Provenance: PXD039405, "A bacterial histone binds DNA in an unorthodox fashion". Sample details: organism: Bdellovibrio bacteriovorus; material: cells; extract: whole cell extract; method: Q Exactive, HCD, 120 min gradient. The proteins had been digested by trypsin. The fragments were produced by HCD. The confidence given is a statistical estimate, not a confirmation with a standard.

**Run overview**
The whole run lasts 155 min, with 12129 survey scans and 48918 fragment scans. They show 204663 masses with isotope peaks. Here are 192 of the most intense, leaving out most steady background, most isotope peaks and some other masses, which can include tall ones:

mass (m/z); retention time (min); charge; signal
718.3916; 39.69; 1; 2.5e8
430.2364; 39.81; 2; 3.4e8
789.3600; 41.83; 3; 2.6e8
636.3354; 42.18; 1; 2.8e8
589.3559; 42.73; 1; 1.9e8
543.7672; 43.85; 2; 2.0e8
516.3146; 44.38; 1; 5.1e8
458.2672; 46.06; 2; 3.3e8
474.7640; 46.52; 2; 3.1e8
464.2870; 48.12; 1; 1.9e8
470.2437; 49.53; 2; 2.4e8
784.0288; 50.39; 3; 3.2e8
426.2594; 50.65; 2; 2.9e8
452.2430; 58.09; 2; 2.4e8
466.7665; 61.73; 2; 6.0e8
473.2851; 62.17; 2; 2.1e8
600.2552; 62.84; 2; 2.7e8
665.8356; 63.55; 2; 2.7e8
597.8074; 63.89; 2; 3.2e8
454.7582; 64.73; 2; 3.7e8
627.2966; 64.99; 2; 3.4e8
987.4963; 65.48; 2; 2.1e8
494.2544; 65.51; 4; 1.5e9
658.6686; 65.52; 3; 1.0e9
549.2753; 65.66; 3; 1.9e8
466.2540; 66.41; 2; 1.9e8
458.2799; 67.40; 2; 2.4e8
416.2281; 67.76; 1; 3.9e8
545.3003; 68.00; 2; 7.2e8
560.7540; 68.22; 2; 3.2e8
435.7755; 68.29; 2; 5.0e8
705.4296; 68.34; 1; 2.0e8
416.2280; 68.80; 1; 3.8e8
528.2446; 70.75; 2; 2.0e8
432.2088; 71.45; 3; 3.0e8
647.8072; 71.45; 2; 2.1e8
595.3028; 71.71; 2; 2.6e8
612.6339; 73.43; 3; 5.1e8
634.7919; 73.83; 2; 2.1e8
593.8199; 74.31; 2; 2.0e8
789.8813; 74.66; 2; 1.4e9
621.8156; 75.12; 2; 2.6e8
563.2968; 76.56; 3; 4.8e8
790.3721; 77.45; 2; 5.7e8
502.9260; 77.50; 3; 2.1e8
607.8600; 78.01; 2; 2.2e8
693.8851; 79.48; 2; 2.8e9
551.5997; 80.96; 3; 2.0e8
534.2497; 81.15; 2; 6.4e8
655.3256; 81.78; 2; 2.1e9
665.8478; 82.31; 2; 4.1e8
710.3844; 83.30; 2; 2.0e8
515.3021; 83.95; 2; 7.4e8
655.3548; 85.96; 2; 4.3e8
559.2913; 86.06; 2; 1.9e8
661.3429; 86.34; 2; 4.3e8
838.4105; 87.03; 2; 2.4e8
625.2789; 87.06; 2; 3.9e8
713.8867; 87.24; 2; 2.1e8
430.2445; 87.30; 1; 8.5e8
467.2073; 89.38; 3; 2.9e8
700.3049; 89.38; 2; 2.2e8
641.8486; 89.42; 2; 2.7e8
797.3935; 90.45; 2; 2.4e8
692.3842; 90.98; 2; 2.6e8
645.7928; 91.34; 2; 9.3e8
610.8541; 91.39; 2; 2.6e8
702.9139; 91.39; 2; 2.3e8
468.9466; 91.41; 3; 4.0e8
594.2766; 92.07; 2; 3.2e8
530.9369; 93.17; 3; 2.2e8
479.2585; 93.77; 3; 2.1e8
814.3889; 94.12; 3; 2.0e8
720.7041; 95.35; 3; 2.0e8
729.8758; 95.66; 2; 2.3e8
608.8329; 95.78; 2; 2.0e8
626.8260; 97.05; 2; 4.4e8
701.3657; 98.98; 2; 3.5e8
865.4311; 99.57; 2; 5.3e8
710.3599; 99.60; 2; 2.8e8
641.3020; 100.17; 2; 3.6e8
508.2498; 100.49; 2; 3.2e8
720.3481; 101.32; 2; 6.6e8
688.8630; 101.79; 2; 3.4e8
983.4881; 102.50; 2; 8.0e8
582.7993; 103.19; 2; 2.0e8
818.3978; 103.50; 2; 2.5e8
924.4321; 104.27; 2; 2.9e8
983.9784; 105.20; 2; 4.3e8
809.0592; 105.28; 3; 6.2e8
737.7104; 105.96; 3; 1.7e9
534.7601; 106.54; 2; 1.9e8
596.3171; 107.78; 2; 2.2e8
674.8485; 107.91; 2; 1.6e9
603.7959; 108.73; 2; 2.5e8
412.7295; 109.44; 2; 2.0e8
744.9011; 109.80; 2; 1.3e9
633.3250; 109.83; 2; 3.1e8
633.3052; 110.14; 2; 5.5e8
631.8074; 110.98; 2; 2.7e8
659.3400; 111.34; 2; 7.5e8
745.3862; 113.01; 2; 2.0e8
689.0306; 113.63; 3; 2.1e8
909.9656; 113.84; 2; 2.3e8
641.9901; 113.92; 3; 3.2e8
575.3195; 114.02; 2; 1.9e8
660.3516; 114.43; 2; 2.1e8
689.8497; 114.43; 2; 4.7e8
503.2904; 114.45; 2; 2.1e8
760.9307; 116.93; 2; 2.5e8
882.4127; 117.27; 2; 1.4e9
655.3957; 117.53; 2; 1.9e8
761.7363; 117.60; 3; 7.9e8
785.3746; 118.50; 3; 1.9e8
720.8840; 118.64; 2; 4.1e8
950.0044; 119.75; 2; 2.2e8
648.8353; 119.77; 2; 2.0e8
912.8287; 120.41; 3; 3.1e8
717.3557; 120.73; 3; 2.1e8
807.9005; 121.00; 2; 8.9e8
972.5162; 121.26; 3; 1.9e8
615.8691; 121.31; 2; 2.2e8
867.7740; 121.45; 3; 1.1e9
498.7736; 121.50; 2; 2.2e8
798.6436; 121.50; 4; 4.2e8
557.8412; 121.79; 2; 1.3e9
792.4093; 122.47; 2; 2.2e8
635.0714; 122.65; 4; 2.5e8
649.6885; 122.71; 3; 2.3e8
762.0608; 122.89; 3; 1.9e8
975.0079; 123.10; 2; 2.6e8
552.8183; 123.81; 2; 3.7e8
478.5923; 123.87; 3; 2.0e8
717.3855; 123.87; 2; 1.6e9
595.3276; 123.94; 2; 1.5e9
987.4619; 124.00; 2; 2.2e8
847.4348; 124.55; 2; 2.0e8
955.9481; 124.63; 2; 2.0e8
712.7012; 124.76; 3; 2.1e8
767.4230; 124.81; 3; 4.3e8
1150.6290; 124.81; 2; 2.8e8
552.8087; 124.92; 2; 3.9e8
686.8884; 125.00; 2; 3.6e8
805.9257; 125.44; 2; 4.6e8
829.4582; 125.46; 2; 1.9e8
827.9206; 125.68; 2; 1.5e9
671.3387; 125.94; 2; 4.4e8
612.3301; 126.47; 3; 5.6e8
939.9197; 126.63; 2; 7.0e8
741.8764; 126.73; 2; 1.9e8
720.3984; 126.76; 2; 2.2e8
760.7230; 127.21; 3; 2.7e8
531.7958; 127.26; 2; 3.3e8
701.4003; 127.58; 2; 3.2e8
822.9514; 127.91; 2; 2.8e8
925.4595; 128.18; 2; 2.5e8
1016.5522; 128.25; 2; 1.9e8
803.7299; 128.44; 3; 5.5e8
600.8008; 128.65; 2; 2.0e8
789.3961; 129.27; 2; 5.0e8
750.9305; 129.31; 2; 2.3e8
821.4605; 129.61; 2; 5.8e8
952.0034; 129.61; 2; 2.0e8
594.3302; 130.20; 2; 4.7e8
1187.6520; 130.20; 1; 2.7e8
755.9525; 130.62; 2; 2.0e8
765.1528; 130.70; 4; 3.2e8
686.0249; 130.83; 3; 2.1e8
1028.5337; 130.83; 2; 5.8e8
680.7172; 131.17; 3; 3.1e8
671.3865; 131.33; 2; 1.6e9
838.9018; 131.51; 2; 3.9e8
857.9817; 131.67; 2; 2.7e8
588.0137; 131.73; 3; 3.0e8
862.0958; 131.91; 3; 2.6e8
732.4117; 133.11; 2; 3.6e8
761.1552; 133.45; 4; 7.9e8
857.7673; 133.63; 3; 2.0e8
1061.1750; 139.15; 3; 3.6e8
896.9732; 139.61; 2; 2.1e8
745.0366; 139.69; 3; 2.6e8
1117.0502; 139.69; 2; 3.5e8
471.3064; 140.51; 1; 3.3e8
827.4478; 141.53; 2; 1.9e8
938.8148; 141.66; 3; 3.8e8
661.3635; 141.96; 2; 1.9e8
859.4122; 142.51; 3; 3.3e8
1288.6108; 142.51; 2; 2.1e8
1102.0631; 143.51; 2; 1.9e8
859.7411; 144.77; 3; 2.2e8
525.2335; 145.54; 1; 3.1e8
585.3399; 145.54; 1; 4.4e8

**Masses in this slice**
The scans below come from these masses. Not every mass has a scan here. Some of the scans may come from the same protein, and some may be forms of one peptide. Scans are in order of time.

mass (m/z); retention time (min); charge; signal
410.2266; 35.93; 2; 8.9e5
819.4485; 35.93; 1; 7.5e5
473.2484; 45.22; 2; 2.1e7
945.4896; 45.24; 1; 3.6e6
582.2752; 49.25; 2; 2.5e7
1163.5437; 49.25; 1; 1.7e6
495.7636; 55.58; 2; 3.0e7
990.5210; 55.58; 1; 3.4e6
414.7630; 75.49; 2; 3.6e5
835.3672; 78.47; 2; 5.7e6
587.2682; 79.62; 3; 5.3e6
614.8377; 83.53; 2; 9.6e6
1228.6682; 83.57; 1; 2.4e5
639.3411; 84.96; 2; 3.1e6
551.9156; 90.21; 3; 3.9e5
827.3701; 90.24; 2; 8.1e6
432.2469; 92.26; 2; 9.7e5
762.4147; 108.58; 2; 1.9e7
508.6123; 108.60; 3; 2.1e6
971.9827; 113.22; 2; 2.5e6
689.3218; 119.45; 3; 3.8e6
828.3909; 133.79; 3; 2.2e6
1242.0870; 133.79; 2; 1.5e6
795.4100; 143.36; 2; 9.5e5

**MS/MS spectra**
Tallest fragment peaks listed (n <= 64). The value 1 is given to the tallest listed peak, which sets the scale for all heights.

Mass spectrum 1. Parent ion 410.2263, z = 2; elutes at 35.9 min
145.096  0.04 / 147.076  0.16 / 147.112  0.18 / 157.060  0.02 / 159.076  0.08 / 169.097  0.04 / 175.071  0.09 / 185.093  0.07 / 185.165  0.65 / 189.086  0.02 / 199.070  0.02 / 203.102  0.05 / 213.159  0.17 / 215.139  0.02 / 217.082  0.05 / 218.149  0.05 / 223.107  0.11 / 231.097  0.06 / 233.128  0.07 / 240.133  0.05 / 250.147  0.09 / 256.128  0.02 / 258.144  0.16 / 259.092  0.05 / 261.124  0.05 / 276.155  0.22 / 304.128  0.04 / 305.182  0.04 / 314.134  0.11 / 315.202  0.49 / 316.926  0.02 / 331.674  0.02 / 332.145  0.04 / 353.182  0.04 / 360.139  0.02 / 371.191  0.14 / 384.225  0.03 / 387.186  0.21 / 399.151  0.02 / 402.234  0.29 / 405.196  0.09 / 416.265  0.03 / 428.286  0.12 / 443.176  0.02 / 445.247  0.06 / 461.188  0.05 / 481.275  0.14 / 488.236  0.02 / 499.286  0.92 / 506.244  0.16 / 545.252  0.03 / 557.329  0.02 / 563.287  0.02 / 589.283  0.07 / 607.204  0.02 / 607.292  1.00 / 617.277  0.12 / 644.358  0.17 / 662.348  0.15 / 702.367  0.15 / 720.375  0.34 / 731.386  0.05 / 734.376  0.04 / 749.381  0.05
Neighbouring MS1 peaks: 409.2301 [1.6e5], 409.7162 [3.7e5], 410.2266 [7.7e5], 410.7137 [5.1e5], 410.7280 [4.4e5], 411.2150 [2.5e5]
Top candidate: VLTTEEK
Confidence: near certain, 99%
From: Uncharacterized protein (Bd3802, Q6MGW7)
Assigned peaks: {"y1": 147.112, "y2": 276.155, "y3": 405.196, "y4": 506.244, "y5": 607.292, "y6": 720.375, "b2": 213.159, "y2-H2O": 258.144, "y3-H2O": 387.186, "y4-H2O": 488.236, "y5-H2O": 589.283, "y6-H2O": 702.367, "a2": 185.165, "int. TT-H2O": 185.093, "int. TT": 203.102, "int. LT": 215.139, "int. TE": 231.097, "int. EE": 259.092, "int. TTE-H2O": 314.134, "int. TTE": 332.145, "int. TEE": 360.139, "int. TTEE": 461.188}

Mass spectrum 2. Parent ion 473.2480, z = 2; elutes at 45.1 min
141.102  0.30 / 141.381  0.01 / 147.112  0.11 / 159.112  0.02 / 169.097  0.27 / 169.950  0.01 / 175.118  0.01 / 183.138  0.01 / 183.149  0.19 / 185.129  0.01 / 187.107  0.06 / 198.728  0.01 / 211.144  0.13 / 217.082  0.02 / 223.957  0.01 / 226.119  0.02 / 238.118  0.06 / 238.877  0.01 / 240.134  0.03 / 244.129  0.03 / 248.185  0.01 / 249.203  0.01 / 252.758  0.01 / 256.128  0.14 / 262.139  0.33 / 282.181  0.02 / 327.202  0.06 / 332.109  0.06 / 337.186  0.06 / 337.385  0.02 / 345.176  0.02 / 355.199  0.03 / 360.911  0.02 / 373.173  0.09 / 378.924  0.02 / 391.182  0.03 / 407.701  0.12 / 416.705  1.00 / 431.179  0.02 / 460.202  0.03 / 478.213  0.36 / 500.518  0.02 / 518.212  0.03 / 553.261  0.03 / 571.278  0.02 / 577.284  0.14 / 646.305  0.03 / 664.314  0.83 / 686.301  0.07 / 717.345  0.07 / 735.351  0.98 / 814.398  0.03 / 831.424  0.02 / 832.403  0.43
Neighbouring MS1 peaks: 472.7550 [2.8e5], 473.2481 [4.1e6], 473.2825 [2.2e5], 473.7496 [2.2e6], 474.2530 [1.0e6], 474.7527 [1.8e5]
Top candidate: LPASVSEDK
Confidence: near certain, 99%
From: Type II secretion system protein GspG C-terminal domain-containing protein (Bd0224, Q6MR74)
Assigned peaks: {"y1": 147.112, "y2": 262.139, "y3": 391.182, "y4": 478.213, "y5": 577.284, "y6": 664.314, "y7": 735.351, "y8": 832.403, "y8++": 416.705, "b2": 211.144, "b3": 282.181, "y2-H2O": 244.129, "y3-H2O": 373.173, "y4-H2O": 460.202, "y6-H2O": 646.305, "y7-H2O": 717.345, "y8-H2O": 814.398, "y8-H2O++": 407.701, "a2": 183.149, "int. PA-CO": 141.102, "int. SV-CO": 159.112, "int. PA": 169.097, "int. SV": 187.107, "int. SE": 217.082, "int. PAS-H2O": 238.118, "int. PAS": 256.128, "int. SED": 332.109, "int. ASVS": 345.176, "int. PASV": 355.199, "int. VSED": 431.179}

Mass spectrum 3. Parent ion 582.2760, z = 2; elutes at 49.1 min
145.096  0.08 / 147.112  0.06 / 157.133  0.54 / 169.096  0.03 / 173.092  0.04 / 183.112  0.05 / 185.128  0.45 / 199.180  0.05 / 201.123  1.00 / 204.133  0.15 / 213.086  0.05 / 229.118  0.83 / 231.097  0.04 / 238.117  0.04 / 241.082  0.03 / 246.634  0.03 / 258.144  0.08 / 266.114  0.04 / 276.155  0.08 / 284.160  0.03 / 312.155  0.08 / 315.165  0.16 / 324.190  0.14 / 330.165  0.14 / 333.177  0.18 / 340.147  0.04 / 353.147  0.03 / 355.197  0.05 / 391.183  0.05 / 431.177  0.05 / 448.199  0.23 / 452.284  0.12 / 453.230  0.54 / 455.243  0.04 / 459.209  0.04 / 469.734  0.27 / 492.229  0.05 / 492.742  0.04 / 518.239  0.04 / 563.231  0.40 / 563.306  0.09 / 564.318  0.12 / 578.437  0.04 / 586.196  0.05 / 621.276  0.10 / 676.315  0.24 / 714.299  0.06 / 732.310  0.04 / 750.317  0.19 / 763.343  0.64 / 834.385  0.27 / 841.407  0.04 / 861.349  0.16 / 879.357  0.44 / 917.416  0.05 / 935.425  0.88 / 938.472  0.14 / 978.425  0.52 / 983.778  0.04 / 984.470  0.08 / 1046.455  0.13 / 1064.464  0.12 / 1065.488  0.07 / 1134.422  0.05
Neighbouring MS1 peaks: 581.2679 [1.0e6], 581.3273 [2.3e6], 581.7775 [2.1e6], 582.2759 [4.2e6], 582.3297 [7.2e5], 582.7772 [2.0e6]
Top candidate: VETASLDDEGK
Confidence: near certain, 99%
From: Type II secretion system protein GspG C-terminal domain-containing protein (Bd0224, Q6MR74)
Assigned peaks: {"y1": 147.112, "y2": 204.133, "y3": 333.177, "y4": 448.199, "y5": 563.231, "y6": 676.315, "y7": 763.343, "y8": 834.385, "y9": 935.425, "y10": 1064.464, "b2": 229.118, "b3": 330.165, "y3-H2O": 315.165, "y4-NH3": 431.177, "y9-H2O": 917.416, "y9-H2O++": 459.209, "y10-H2O": 1046.455, "b3-H2O": 312.155, "a2": 201.123, "int. TA-CO": 145.096, "int. TA": 173.092, "int. ET-H2O": 213.086, "int. ET": 231.097}

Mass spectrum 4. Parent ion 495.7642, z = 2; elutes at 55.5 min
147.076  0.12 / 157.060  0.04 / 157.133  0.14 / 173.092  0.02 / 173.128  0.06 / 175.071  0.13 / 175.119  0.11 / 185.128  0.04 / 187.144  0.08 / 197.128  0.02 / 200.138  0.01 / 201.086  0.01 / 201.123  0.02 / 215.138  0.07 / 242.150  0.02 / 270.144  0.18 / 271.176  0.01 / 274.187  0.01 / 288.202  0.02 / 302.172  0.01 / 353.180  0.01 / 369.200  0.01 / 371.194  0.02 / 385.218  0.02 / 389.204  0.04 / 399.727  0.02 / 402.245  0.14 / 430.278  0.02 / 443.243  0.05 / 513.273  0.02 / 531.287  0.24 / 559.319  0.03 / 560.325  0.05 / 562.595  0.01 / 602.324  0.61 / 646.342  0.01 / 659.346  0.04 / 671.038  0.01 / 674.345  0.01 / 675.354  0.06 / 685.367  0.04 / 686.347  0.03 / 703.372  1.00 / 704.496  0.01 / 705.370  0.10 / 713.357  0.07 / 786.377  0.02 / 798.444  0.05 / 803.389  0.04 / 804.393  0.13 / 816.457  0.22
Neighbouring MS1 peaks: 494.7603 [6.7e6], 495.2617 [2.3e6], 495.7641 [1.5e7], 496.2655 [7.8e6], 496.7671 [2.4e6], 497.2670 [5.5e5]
Top candidate: SSLTAENLR
Confidence: near certain, 99%
From: Type II secretion system protein GspG C-terminal domain-containing protein (Bd0224, Q6MR74)
Assigned peaks: {"y1": 175.119, "y2": 288.202, "y3": 402.245, "y4": 531.287, "y5": 602.324, "y6": 703.372, "y7": 816.457, "b2": 175.071, "b4": 389.204, "y2-NH3": 271.176, "y3-NH3": 385.218, "y4-H2O": 513.273, "y6-H2O": 685.367, "y6-NH3": 686.347, "y7-H2O": 798.444, "y7-H2O++": 399.727, "y8-H2O++": 443.243, "b2-H2O": 157.060, "b3-H2O": 270.144, "b4-H2O": 371.194, "a2": 147.076, "int. TA": 173.092, "int. SL-CO": 173.128, "int. LT-CO": 187.144, "int. LT-H2O": 197.128, "int. AE": 201.086, "int. SL": 201.123, "int. LT": 215.138, "int. SLT": 302.172}

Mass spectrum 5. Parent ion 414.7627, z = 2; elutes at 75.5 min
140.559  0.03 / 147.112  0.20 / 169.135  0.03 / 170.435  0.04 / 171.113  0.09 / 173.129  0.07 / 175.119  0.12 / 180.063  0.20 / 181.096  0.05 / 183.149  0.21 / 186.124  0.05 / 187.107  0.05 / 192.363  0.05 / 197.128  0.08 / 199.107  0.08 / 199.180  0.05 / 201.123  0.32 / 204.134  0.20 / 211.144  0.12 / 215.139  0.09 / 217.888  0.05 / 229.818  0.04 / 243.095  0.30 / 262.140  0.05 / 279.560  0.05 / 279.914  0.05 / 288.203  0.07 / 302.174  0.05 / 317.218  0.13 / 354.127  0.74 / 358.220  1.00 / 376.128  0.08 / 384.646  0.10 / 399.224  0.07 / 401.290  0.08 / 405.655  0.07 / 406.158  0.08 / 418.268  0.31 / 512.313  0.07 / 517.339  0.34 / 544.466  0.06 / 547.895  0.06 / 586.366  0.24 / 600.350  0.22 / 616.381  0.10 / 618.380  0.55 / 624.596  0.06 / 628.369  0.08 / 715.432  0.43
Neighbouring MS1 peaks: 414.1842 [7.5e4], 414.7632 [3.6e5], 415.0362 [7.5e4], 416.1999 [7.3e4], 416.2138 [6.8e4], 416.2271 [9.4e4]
Top candidate: LPTVTLGK
Confidence: near certain, 99%
From: Cytochrome c biogenesis (Thioredoxin) related protein (resA, Q6ML15)
Assigned peaks: {"y1": 147.112, "y2": 204.134, "y3": 317.218, "y4": 418.268, "y5": 517.339, "y6": 618.380, "y7": 715.432, "y7++": 358.220, "b2": 211.144, "b5": 512.313, "y2-H2O": 186.124, "y2-NH3": 187.107, "y4-NH3++": 201.123, "a2": 183.149, "int. LG": 171.113, "int. PT-H2O": 181.096, "int. TL-H2O": 197.128, "int. PT": 199.107, "int. TL": 215.139, "int. PTVT": 399.224}

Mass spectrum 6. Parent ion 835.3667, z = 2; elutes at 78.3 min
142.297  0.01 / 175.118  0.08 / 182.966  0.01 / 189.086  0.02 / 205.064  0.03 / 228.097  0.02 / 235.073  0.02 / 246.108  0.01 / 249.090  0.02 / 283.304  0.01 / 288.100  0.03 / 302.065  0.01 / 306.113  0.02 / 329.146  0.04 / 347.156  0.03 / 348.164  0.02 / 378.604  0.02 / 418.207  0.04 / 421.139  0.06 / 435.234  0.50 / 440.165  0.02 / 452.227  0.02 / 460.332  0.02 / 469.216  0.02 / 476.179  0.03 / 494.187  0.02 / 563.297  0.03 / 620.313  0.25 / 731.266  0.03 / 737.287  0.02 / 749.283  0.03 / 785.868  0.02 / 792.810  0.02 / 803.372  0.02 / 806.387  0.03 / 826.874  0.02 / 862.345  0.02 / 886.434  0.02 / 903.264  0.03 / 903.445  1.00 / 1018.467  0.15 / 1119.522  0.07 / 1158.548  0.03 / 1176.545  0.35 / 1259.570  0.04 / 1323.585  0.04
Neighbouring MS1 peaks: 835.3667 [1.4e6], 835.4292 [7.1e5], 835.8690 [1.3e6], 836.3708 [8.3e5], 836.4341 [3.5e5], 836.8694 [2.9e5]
Top candidate: STGTM[Oxidation]GTDPWGQPYR
Confidence: near certain, 99%
From: Type II secretion system protein GspG C-terminal domain-containing protein (Bd0224, Q6MR74)
Assigned peaks: {"y1": 175.118, "y3": 435.234, "y4": 563.297, "y5": 620.313, "y6": 806.387, "y7": 903.445, "y7++": 452.227, "y8": 1018.467, "y9": 1119.522, "y10": 1176.545, "y11": 1323.585, "b2": 189.086, "b3": 246.108, "b4": 347.156, "b5": 494.187, "y3-NH3": 418.207, "y7-NH3": 886.434, "y10-H2O": 1158.548, "y11-CH4SO": 1259.570, "b3-H2O": 228.097, "b4-H2O": 329.146, "b5-H2O": 476.179, "b8-H2O": 749.283, "parent-CH4SO++": 803.372, "int. M[Oxidation]G": 205.064, "int. TM[Oxidation]": 249.090, "int. GTM[Oxidation]-H2O": 288.100, "int. GTM[Oxidation]": 306.113, "int. M[Oxidation]GTD": 421.139, "int. PWGQ": 469.216}

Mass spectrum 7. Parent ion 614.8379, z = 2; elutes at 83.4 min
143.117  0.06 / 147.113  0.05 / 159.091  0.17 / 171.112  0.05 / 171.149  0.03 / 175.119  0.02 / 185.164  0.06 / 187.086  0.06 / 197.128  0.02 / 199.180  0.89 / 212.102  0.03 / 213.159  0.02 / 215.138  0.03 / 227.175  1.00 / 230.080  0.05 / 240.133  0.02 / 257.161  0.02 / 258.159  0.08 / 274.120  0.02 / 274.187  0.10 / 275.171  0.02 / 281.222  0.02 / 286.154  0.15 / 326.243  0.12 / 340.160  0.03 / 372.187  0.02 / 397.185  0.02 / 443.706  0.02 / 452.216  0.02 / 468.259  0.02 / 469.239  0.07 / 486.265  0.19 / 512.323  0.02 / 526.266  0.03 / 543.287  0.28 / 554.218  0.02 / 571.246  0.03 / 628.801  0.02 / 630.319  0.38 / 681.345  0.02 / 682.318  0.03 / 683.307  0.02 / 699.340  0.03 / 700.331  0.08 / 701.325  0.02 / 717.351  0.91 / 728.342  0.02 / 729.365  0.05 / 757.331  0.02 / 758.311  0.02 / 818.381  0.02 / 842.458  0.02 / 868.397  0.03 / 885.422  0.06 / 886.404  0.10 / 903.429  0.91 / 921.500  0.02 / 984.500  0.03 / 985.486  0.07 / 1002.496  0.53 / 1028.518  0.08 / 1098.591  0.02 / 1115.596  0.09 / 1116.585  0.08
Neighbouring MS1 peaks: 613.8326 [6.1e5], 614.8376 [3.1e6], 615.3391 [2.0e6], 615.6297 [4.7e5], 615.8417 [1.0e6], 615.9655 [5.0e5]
Top candidate: ILVWSSGPNQK
Confidence: near certain, 99%
From: Type II secretion system protein GspG C-terminal domain-containing protein (Bd0224, Q6MR74)
Assigned peaks: {"y1": 147.113, "y2": 275.171, "y4": 486.265, "y5": 543.287, "y6": 630.319, "y7": 717.351, "y8": 903.429, "y8++": 452.216, "y9": 1002.496, "b2": 227.175, "b3": 326.243, "b4": 512.323, "y2-H2O": 257.161, "y3-NH3": 372.187, "y4-H2O": 468.259, "y4-NH3": 469.239, "y5-NH3": 526.266, "y7-H2O": 699.340, "y7-NH3": 700.331, "y8-H2O": 885.422, "y8-NH3": 886.404, "y8-NH3++": 443.706, "a2": 199.180, "int. LV-CO": 185.164, "int. PN": 212.102, "int. LV": 213.159, "int. VW-CO": 258.159, "int. WS": 274.120, "int. VW": 286.154, "int. PNQ": 340.160, "imm(W)": 159.091}

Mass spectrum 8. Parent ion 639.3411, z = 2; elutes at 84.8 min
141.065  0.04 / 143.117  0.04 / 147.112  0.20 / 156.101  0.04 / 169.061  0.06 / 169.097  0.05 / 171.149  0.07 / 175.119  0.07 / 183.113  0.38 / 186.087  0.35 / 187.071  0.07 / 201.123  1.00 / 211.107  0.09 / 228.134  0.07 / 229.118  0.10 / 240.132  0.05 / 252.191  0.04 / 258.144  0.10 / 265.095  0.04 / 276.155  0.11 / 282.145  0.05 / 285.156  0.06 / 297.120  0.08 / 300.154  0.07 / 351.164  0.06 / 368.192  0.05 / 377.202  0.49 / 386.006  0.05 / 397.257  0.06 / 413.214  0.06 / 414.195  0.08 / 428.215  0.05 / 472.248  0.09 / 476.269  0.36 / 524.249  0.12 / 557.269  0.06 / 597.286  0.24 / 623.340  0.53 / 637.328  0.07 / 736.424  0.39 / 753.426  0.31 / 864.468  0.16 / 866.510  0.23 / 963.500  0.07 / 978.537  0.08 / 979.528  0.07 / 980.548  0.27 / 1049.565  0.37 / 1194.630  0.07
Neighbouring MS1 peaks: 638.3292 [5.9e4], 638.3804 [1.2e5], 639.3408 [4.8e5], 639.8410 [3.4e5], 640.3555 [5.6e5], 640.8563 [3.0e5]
Top candidate: EVANQLFVTEK
Confidence: near certain, 99%
From: Putative transcriptional regulator, LuxR family (Bd1826, Q6MM22)
Assigned peaks: {"y1": 147.112, "y2": 276.155, "y3": 377.202, "y4": 476.269, "y5": 623.340, "y6": 736.424, "y7": 864.468, "y8": 978.537, "y9": 1049.565, "b2": 229.118, "b3": 300.154, "b4": 414.195, "y2-H2O": 258.144, "b2-H2O": 211.107, "b3-H2O": 282.145, "b5-H2O": 524.249, "b6-H2O": 637.328, "a2": 201.123, "int. AN": 186.087, "int. VAN": 285.156, "int. VANQ": 413.214}

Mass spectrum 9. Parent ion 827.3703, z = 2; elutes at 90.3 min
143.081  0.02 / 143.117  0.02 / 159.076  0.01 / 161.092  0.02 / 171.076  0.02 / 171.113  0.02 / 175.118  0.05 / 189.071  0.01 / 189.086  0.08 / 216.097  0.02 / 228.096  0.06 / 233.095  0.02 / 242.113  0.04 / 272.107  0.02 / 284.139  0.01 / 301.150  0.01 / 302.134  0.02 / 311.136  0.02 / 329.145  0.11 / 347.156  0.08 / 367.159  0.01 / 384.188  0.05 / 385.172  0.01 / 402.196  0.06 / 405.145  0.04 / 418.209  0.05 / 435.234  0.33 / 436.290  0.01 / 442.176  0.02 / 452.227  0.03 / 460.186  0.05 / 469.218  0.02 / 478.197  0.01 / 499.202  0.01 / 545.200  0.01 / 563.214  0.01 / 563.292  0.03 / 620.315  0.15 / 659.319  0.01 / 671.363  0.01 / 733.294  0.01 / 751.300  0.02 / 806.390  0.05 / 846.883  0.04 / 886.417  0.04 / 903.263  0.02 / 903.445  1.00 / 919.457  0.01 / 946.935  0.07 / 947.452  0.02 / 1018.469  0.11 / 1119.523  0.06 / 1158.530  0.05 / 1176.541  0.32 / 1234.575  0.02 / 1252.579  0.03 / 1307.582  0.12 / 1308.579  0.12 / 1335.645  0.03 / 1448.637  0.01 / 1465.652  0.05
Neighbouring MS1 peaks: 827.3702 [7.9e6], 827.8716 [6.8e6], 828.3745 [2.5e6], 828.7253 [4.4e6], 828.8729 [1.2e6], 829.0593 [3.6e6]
Compared with scan 6, this peptide measures about 15.99 Da lighter. The peaks in common include scan 6's y4, y5, y6, y7, y7++, y8, y9 and y10. Shifted by that mass: that scan's b5 to 478.197, y11 to 1307.582.
Top candidate: STGTMGTDPWGQPYR
Confidence: near certain, 99%
From: Type II secretion system protein GspG C-terminal domain-containing protein (Bd0224, Q6MR74)
Assigned peaks: {"y1": 175.118, "y3": 435.234, "y4": 563.292, "y5": 620.315, "y6": 806.390, "y7": 903.445, "y7++": 452.227, "y8": 1018.469, "y9": 1119.523, "y10": 1176.541, "y11": 1307.582, "y13": 1465.652, "b2": 189.086, "b4": 347.156, "b5": 478.197, "y3-NH3": 418.209, "y7-NH3": 886.417, "y10-H2O": 1158.530, "y13-NH3": 1448.637, "b2-H2O": 171.076, "b3-H2O": 228.096, "b4-H2O": 329.145, "b5-H2O": 460.186, "a2": 161.092, "int. TG": 159.076, "int. MG": 189.071, "int. TM": 233.095, "int. PW": 284.139, "int. MGTD": 405.145, "int. PWGQ": 469.218, "y11 isotope": 1308.579}

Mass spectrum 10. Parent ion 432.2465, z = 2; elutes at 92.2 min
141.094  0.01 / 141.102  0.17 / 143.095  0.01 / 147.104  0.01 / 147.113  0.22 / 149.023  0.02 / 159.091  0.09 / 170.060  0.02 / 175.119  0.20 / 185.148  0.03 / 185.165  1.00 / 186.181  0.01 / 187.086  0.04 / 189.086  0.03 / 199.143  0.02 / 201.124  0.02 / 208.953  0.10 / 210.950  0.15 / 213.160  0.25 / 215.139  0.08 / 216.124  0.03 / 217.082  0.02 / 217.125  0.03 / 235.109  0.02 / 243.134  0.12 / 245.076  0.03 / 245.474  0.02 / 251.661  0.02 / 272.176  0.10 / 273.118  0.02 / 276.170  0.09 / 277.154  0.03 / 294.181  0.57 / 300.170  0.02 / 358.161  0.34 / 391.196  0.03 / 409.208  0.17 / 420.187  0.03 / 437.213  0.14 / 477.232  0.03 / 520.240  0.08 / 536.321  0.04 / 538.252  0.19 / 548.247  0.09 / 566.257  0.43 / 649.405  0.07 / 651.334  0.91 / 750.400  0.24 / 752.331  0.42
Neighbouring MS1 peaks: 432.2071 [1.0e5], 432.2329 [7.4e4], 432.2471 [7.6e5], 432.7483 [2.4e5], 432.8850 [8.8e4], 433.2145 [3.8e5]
Top candidate: LVLEDFK
Confidence: near certain, 98%
From: Cytochrome c biogenesis (Thioredoxin) related protein (resA, Q6ML15)
Assigned peaks: {"y1": 147.113, "y2": 294.181, "y3": 409.208, "y4": 538.252, "y5": 651.334, "y6": 750.400, "b2": 213.160, "y2-H2O": 276.170, "y2-NH3": 277.154, "y3-H2O": 391.196, "y4-H2O": 520.240, "a2": 185.165, "int. LE-CO": 215.139, "int. ED-CO": 217.082, "int. LE": 243.134, "int. ED": 245.076, "int. LED": 358.161}

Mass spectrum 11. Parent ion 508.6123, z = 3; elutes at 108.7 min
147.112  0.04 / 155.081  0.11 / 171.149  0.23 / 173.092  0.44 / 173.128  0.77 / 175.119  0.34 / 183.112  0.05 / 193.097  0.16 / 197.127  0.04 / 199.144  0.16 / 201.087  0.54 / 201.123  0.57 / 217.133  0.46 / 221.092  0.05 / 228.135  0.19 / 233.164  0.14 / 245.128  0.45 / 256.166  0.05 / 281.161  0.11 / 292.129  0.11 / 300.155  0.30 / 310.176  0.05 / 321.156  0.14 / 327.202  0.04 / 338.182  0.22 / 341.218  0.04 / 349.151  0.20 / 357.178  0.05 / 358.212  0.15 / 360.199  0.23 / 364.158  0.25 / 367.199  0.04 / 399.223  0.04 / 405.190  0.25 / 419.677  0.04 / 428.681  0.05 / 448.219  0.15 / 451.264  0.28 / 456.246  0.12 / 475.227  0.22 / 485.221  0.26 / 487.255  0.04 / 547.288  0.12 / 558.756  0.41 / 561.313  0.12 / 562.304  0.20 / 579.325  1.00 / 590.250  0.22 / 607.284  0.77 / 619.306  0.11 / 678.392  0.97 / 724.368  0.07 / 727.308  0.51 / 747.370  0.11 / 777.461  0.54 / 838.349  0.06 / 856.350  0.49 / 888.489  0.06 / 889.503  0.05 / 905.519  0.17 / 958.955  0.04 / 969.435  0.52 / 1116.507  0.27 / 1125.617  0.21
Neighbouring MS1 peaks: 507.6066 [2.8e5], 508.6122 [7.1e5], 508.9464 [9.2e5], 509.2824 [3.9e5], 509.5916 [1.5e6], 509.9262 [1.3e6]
Top candidate: AEVVGYQVVQIYR
Confidence: near certain, 99%
From: Type II secretion system protein GspG C-terminal domain-containing protein (Bd0224, Q6MR74)
Assigned peaks: {"y1": 175.119, "y2": 338.182, "y3": 451.264, "y4": 579.325, "y5": 678.392, "y6": 777.461, "y7": 905.519, "b2": 201.087, "b3": 300.155, "b4": 399.223, "b5": 456.246, "b6": 619.306, "b7": 747.370, "y2-NH3": 321.156, "y4-H2O": 561.313, "y4-NH3": 562.304, "y7-NH3": 888.489, "a2": 173.092, "int. VVG": 256.166, "int. QVV": 327.202, "int. VQI": 341.218, "int. GYQ": 349.151, "int. VGYQ": 448.219}

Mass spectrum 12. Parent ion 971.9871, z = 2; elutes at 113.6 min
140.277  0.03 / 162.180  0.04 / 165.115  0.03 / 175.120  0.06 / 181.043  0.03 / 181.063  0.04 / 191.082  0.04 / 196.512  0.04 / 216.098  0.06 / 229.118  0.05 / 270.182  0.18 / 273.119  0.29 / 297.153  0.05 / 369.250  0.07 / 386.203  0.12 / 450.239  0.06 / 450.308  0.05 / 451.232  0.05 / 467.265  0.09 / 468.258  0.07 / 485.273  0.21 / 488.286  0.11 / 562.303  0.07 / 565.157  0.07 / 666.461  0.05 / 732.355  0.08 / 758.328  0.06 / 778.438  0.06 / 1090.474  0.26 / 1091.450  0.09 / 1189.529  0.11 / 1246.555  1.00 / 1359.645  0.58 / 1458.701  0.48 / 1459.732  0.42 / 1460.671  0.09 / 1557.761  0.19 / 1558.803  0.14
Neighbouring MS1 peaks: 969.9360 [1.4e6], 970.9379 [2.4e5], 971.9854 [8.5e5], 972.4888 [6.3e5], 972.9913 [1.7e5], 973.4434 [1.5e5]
Top candidate: SQGLVVIGVNEDEDLAER
Confidence: near certain, 98%
From: Cytochrome c biogenesis (Thioredoxin) related protein (resA, Q6ML15)
Assigned peaks: {"y1": 175.120, "y4": 488.286, "y6": 732.355, "y9": 1090.474, "y10": 1189.529, "y11": 1246.555, "y12": 1359.645, "y13": 1458.701, "y14": 1557.761, "b2": 216.098, "b3": 273.119, "b4": 386.203, "b5": 485.273, "b5-H2O": 467.265, "int. DL": 229.118, "int. GLV": 270.182, "int. GLVV": 369.250}

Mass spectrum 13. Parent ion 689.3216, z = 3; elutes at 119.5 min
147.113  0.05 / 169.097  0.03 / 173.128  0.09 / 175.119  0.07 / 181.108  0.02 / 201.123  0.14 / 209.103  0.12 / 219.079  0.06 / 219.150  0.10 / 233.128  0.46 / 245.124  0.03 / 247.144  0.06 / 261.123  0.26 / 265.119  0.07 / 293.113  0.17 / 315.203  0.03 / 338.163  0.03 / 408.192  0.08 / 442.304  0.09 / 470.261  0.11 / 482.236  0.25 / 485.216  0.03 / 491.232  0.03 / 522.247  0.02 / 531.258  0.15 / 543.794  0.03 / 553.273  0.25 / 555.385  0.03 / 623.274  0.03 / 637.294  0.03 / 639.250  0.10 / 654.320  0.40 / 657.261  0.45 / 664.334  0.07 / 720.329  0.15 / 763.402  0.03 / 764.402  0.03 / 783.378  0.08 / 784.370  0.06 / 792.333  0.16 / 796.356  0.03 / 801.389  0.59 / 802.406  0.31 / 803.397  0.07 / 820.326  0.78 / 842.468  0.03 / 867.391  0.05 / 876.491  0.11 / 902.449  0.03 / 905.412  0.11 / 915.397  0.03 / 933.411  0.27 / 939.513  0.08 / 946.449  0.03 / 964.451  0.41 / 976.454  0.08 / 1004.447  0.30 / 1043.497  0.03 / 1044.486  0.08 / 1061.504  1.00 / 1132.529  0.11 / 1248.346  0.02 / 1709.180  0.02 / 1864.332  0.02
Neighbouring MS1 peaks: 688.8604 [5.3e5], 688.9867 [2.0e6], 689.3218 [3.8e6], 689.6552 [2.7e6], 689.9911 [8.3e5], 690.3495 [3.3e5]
Top candidate: HAFEGDYLAPYFTAGYSR as its M+1 isotope
Confidence: near certain, 99%
From: Uncharacterized protein (Bd3802, Q6MGW7)
Assigned peaks: {"y1": 175.119, "y4": 482.236, "y5": 553.273, "y6": 654.320, "y7": 801.389, "y8": 964.451, "y9": 1061.504, "y9++": 531.258, "b2": 209.103, "b4": 485.216, "b6": 657.261, "b7": 820.326, "b8": 933.411, "b9": 1004.447, "y2-NH3": 245.124, "y3-NH3": 408.192, "y6-NH3": 637.294, "y7-H2O": 783.378, "y8-H2O": 946.449, "y9-H2O": 1043.497, "y9-NH3": 1044.486, "y9-H2O++": 522.247, "b3-H2O": 338.163, "b6-H2O": 639.250, "b8-H2O": 915.397, "a2": 181.108, "a7": 792.333, "a8": 905.412, "a9": 976.454, "int. AP": 169.097, "int. PY-CO": 233.128, "int. PY": 261.123}

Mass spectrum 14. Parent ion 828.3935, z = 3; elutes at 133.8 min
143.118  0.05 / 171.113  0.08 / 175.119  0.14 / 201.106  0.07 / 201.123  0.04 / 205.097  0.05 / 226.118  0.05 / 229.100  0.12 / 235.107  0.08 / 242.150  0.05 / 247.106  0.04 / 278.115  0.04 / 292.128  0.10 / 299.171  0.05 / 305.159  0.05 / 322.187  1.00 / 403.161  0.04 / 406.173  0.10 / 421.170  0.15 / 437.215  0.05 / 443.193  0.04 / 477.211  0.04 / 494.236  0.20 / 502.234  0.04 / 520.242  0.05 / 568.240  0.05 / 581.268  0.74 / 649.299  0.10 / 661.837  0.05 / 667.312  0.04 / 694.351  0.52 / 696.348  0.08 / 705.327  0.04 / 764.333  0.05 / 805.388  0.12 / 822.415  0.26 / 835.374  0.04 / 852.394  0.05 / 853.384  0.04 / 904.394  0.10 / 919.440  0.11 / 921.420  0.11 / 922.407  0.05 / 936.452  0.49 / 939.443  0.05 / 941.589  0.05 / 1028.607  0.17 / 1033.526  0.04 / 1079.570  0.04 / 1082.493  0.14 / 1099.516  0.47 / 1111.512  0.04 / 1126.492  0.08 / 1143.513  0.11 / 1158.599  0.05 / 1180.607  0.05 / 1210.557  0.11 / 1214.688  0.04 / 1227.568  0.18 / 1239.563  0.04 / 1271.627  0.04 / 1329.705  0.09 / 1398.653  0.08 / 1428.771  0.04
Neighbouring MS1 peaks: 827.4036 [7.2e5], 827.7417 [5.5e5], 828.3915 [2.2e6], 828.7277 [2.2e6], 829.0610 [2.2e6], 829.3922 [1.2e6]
Top candidate: FGTDFVNASFGLQYNQLSGDFR
Confidence: near certain, 99%
From: Uncharacterized protein (Bd3802, Q6MGW7)
Assigned peaks: {"y1": 175.119, "y2": 322.187, "y3": 437.215, "y4": 494.236, "y5": 581.268, "y6": 694.351, "y7": 822.415, "y8": 936.452, "y9": 1099.516, "y10": 1227.568, "b2": 205.097, "b4": 421.170, "b5": 568.240, "b6": 667.312, "b8": 852.394, "b11": 1143.513, "y2-NH3": 305.159, "y4-NH3": 477.211, "y7-NH3": 805.388, "y9-NH3": 1082.493, "y10-NH3": 1210.557, "b4-H2O": 403.161, "b6-H2O": 649.299, "b7-NH3": 764.333, "b11-NH3": 1126.492, "b12-NH3": 1239.563, "int. GL-CO": 143.118, "int. GL": 171.113, "int. LS": 201.123, "int. SF": 235.107, "int. LQ": 242.150, "int. YN": 278.115, "int. QY": 292.128, "int. GLQ": 299.171, "int. QYN": 406.173}

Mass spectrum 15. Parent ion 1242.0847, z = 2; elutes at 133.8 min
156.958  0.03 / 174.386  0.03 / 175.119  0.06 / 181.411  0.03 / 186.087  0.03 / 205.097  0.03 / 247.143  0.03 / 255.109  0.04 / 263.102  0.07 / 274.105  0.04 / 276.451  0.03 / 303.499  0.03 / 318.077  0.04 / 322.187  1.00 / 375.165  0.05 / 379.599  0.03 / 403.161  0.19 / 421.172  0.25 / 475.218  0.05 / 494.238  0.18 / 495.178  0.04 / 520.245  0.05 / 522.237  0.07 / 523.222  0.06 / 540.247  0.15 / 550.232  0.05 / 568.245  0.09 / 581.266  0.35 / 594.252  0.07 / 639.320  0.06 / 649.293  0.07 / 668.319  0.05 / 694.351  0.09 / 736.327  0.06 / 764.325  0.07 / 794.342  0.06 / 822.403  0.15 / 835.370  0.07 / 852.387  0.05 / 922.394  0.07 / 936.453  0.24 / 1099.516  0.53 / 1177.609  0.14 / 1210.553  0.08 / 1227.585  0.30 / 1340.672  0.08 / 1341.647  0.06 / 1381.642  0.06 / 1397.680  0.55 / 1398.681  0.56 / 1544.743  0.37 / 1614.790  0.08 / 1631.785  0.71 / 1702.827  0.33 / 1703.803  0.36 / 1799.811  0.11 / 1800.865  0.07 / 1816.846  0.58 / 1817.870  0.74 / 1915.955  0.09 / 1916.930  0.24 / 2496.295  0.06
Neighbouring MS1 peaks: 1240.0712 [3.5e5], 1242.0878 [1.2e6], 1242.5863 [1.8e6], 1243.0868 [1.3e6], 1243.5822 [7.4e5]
Same neutral mass as scan 14, in a different charge state and at about the same time. Recurring here: scan 14's y2, y4, y5, y6, y7, y8, y9 and y10.
Top candidate: FGTDFVNASFGLQYNQLSGDFR
Confidence: near certain, 99%
From: Uncharacterized protein (Bd3802, Q6MGW7)
Assigned peaks: {"y1": 175.119, "y2": 322.187, "y4": 494.238, "y5": 581.266, "y6": 694.351, "y7": 822.403, "y8": 936.453, "y9": 1099.516, "y10": 1227.585, "y11": 1340.672, "y12": 1397.680, "y13": 1544.743, "y14": 1631.785, "y15": 1702.827, "y16": 1816.846, "y17": 1915.955, "b2": 205.097, "b4": 421.172, "b5": 568.245, "b8": 852.387, "y10-NH3": 1210.553, "y16-NH3": 1799.811, "b4-H2O": 403.161, "b5-H2O": 550.232, "b6-H2O": 649.293, "b7-NH3": 764.325, "b8-NH3": 835.370, "b9-NH3": 922.394, "a5": 540.247, "int. NA": 186.087, "int. FV": 247.143, "int. DF": 263.102, "int. GTD": 274.105, "y12 isotope": 1398.681}

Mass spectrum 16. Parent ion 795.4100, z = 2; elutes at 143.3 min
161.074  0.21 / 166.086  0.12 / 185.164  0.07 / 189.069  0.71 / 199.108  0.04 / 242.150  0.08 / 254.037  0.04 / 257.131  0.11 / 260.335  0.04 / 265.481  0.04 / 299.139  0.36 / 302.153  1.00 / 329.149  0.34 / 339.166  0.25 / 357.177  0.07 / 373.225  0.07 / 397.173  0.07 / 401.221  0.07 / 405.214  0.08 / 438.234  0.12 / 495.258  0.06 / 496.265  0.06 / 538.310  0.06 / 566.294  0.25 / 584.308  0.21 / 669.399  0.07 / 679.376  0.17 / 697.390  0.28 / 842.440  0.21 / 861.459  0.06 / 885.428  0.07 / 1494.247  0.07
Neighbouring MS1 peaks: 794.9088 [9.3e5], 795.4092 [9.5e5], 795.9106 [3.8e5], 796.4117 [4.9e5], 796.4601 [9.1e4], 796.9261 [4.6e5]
Top candidate: GMLVPTGTVGALYYF as its M+1 isotope
Confidence: likely, 80%
From: Uncharacterized protein (Bd3802, Q6MGW7), if the peptide is right
Assigned peaks: {"y1": 166.086, "y2": 329.149, "b2": 189.069, "b3": 302.153, "b4": 401.221, "a2": 161.074, "a4": 373.225, "int. PT": 199.108, "int. GAL": 242.150, "int. PTGT": 357.177, "int. GALY": 405.214}

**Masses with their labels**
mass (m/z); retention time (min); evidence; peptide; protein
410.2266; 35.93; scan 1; VLTTEEK; Uncharacterized protein (Q6MGW7)
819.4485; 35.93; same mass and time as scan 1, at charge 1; VLTTEEK; Uncharacterized protein (Q6MGW7)
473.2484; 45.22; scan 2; LPASVSEDK; Type II secretion system protein GspG C-terminal domain-containing protein (Q6MR74)
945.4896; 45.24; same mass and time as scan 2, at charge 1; LPASVSEDK; Type II secretion system protein GspG C-terminal domain-containing protein (Q6MR74)
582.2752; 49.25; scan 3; VETASLDDEGK; Type II secretion system protein GspG C-terminal domain-containing protein (Q6MR74)
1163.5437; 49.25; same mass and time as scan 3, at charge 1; VETASLDDEGK; Type II secretion system protein GspG C-terminal domain-containing protein (Q6MR74)
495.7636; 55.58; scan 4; SSLTAENLR; Type II secretion system protein GspG C-terminal domain-containing protein (Q6MR74)
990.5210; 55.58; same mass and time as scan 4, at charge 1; SSLTAENLR; Type II secretion system protein GspG C-terminal domain-containing protein (Q6MR74)
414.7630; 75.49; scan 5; LPTVTLGK; resA
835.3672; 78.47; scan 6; STGTM[Oxidation]GTDPWGQPYR; Type II secretion system protein GspG C-terminal domain-containing protein (Q6MR74)
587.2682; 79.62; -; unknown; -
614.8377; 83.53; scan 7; ILVWSSGPNQK; Type II secretion system protein GspG C-terminal domain-containing protein (Q6MR74)
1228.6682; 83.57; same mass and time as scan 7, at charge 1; ILVWSSGPNQK; Type II secretion system protein GspG C-terminal domain-containing protein (Q6MR74)
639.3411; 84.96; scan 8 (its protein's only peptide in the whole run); EVANQLFVTEK; Putative transcriptional regulator, LuxR family (Q6MM22) (rests on one peptide)
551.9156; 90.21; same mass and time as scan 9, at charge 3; STGTMGTDPWGQPYR; Type II secretion system protein GspG C-terminal domain-containing protein (Q6MR74)
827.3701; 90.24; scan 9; STGTMGTDPWGQPYR; Type II secretion system protein GspG C-terminal domain-containing protein (Q6MR74)
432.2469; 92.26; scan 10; LVLEDFK; resA
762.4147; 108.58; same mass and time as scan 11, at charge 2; AEVVGYQVVQIYR; Type II secretion system protein GspG C-terminal domain-containing protein (Q6MR74)
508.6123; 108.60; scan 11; AEVVGYQVVQIYR; Type II secretion system protein GspG C-terminal domain-containing protein (Q6MR74)
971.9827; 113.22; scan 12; SQGLVVIGVNEDEDLAER; resA
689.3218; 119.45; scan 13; HAFEGDYLAPYFTAGYSR as its M+1 isotope; Uncharacterized protein (Q6MGW7)
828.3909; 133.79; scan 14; FGTDFVNASFGLQYNQLSGDFR; Uncharacterized protein (Q6MGW7)
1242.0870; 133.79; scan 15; FGTDFVNASFGLQYNQLSGDFR; Uncharacterized protein (Q6MGW7)
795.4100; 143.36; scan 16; GMLVPTGTVGALYYF as its M+1 isotope (uncertain); Uncharacterized protein (Q6MGW7), if the peptide is right

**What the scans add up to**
- Scans 1, 13, 14 and 15: 3 peptides of Uncharacterized protein (Bd3802, Q6MGW7). These scans cover residues 116-133, 153-159 and 164-185 of its 216 residues. Scan 16 may belong here too.
- Scans 2, 3, 4, 6, 7, 9 and 11: 6 peptides of Type II secretion system protein GspG C-terminal domain-containing protein (Bd0224, Q6MR74). These scans cover residues 71-83, 99-131 and 146-167 of its 189 residues.
- Scans 5, 10 and 12: 3 peptides of Cytochrome c biogenesis (Thioredoxin) related protein (resA, Q6ML15). These scans cover residues 30-37, 79-96 and 116-122 of its 163 residues.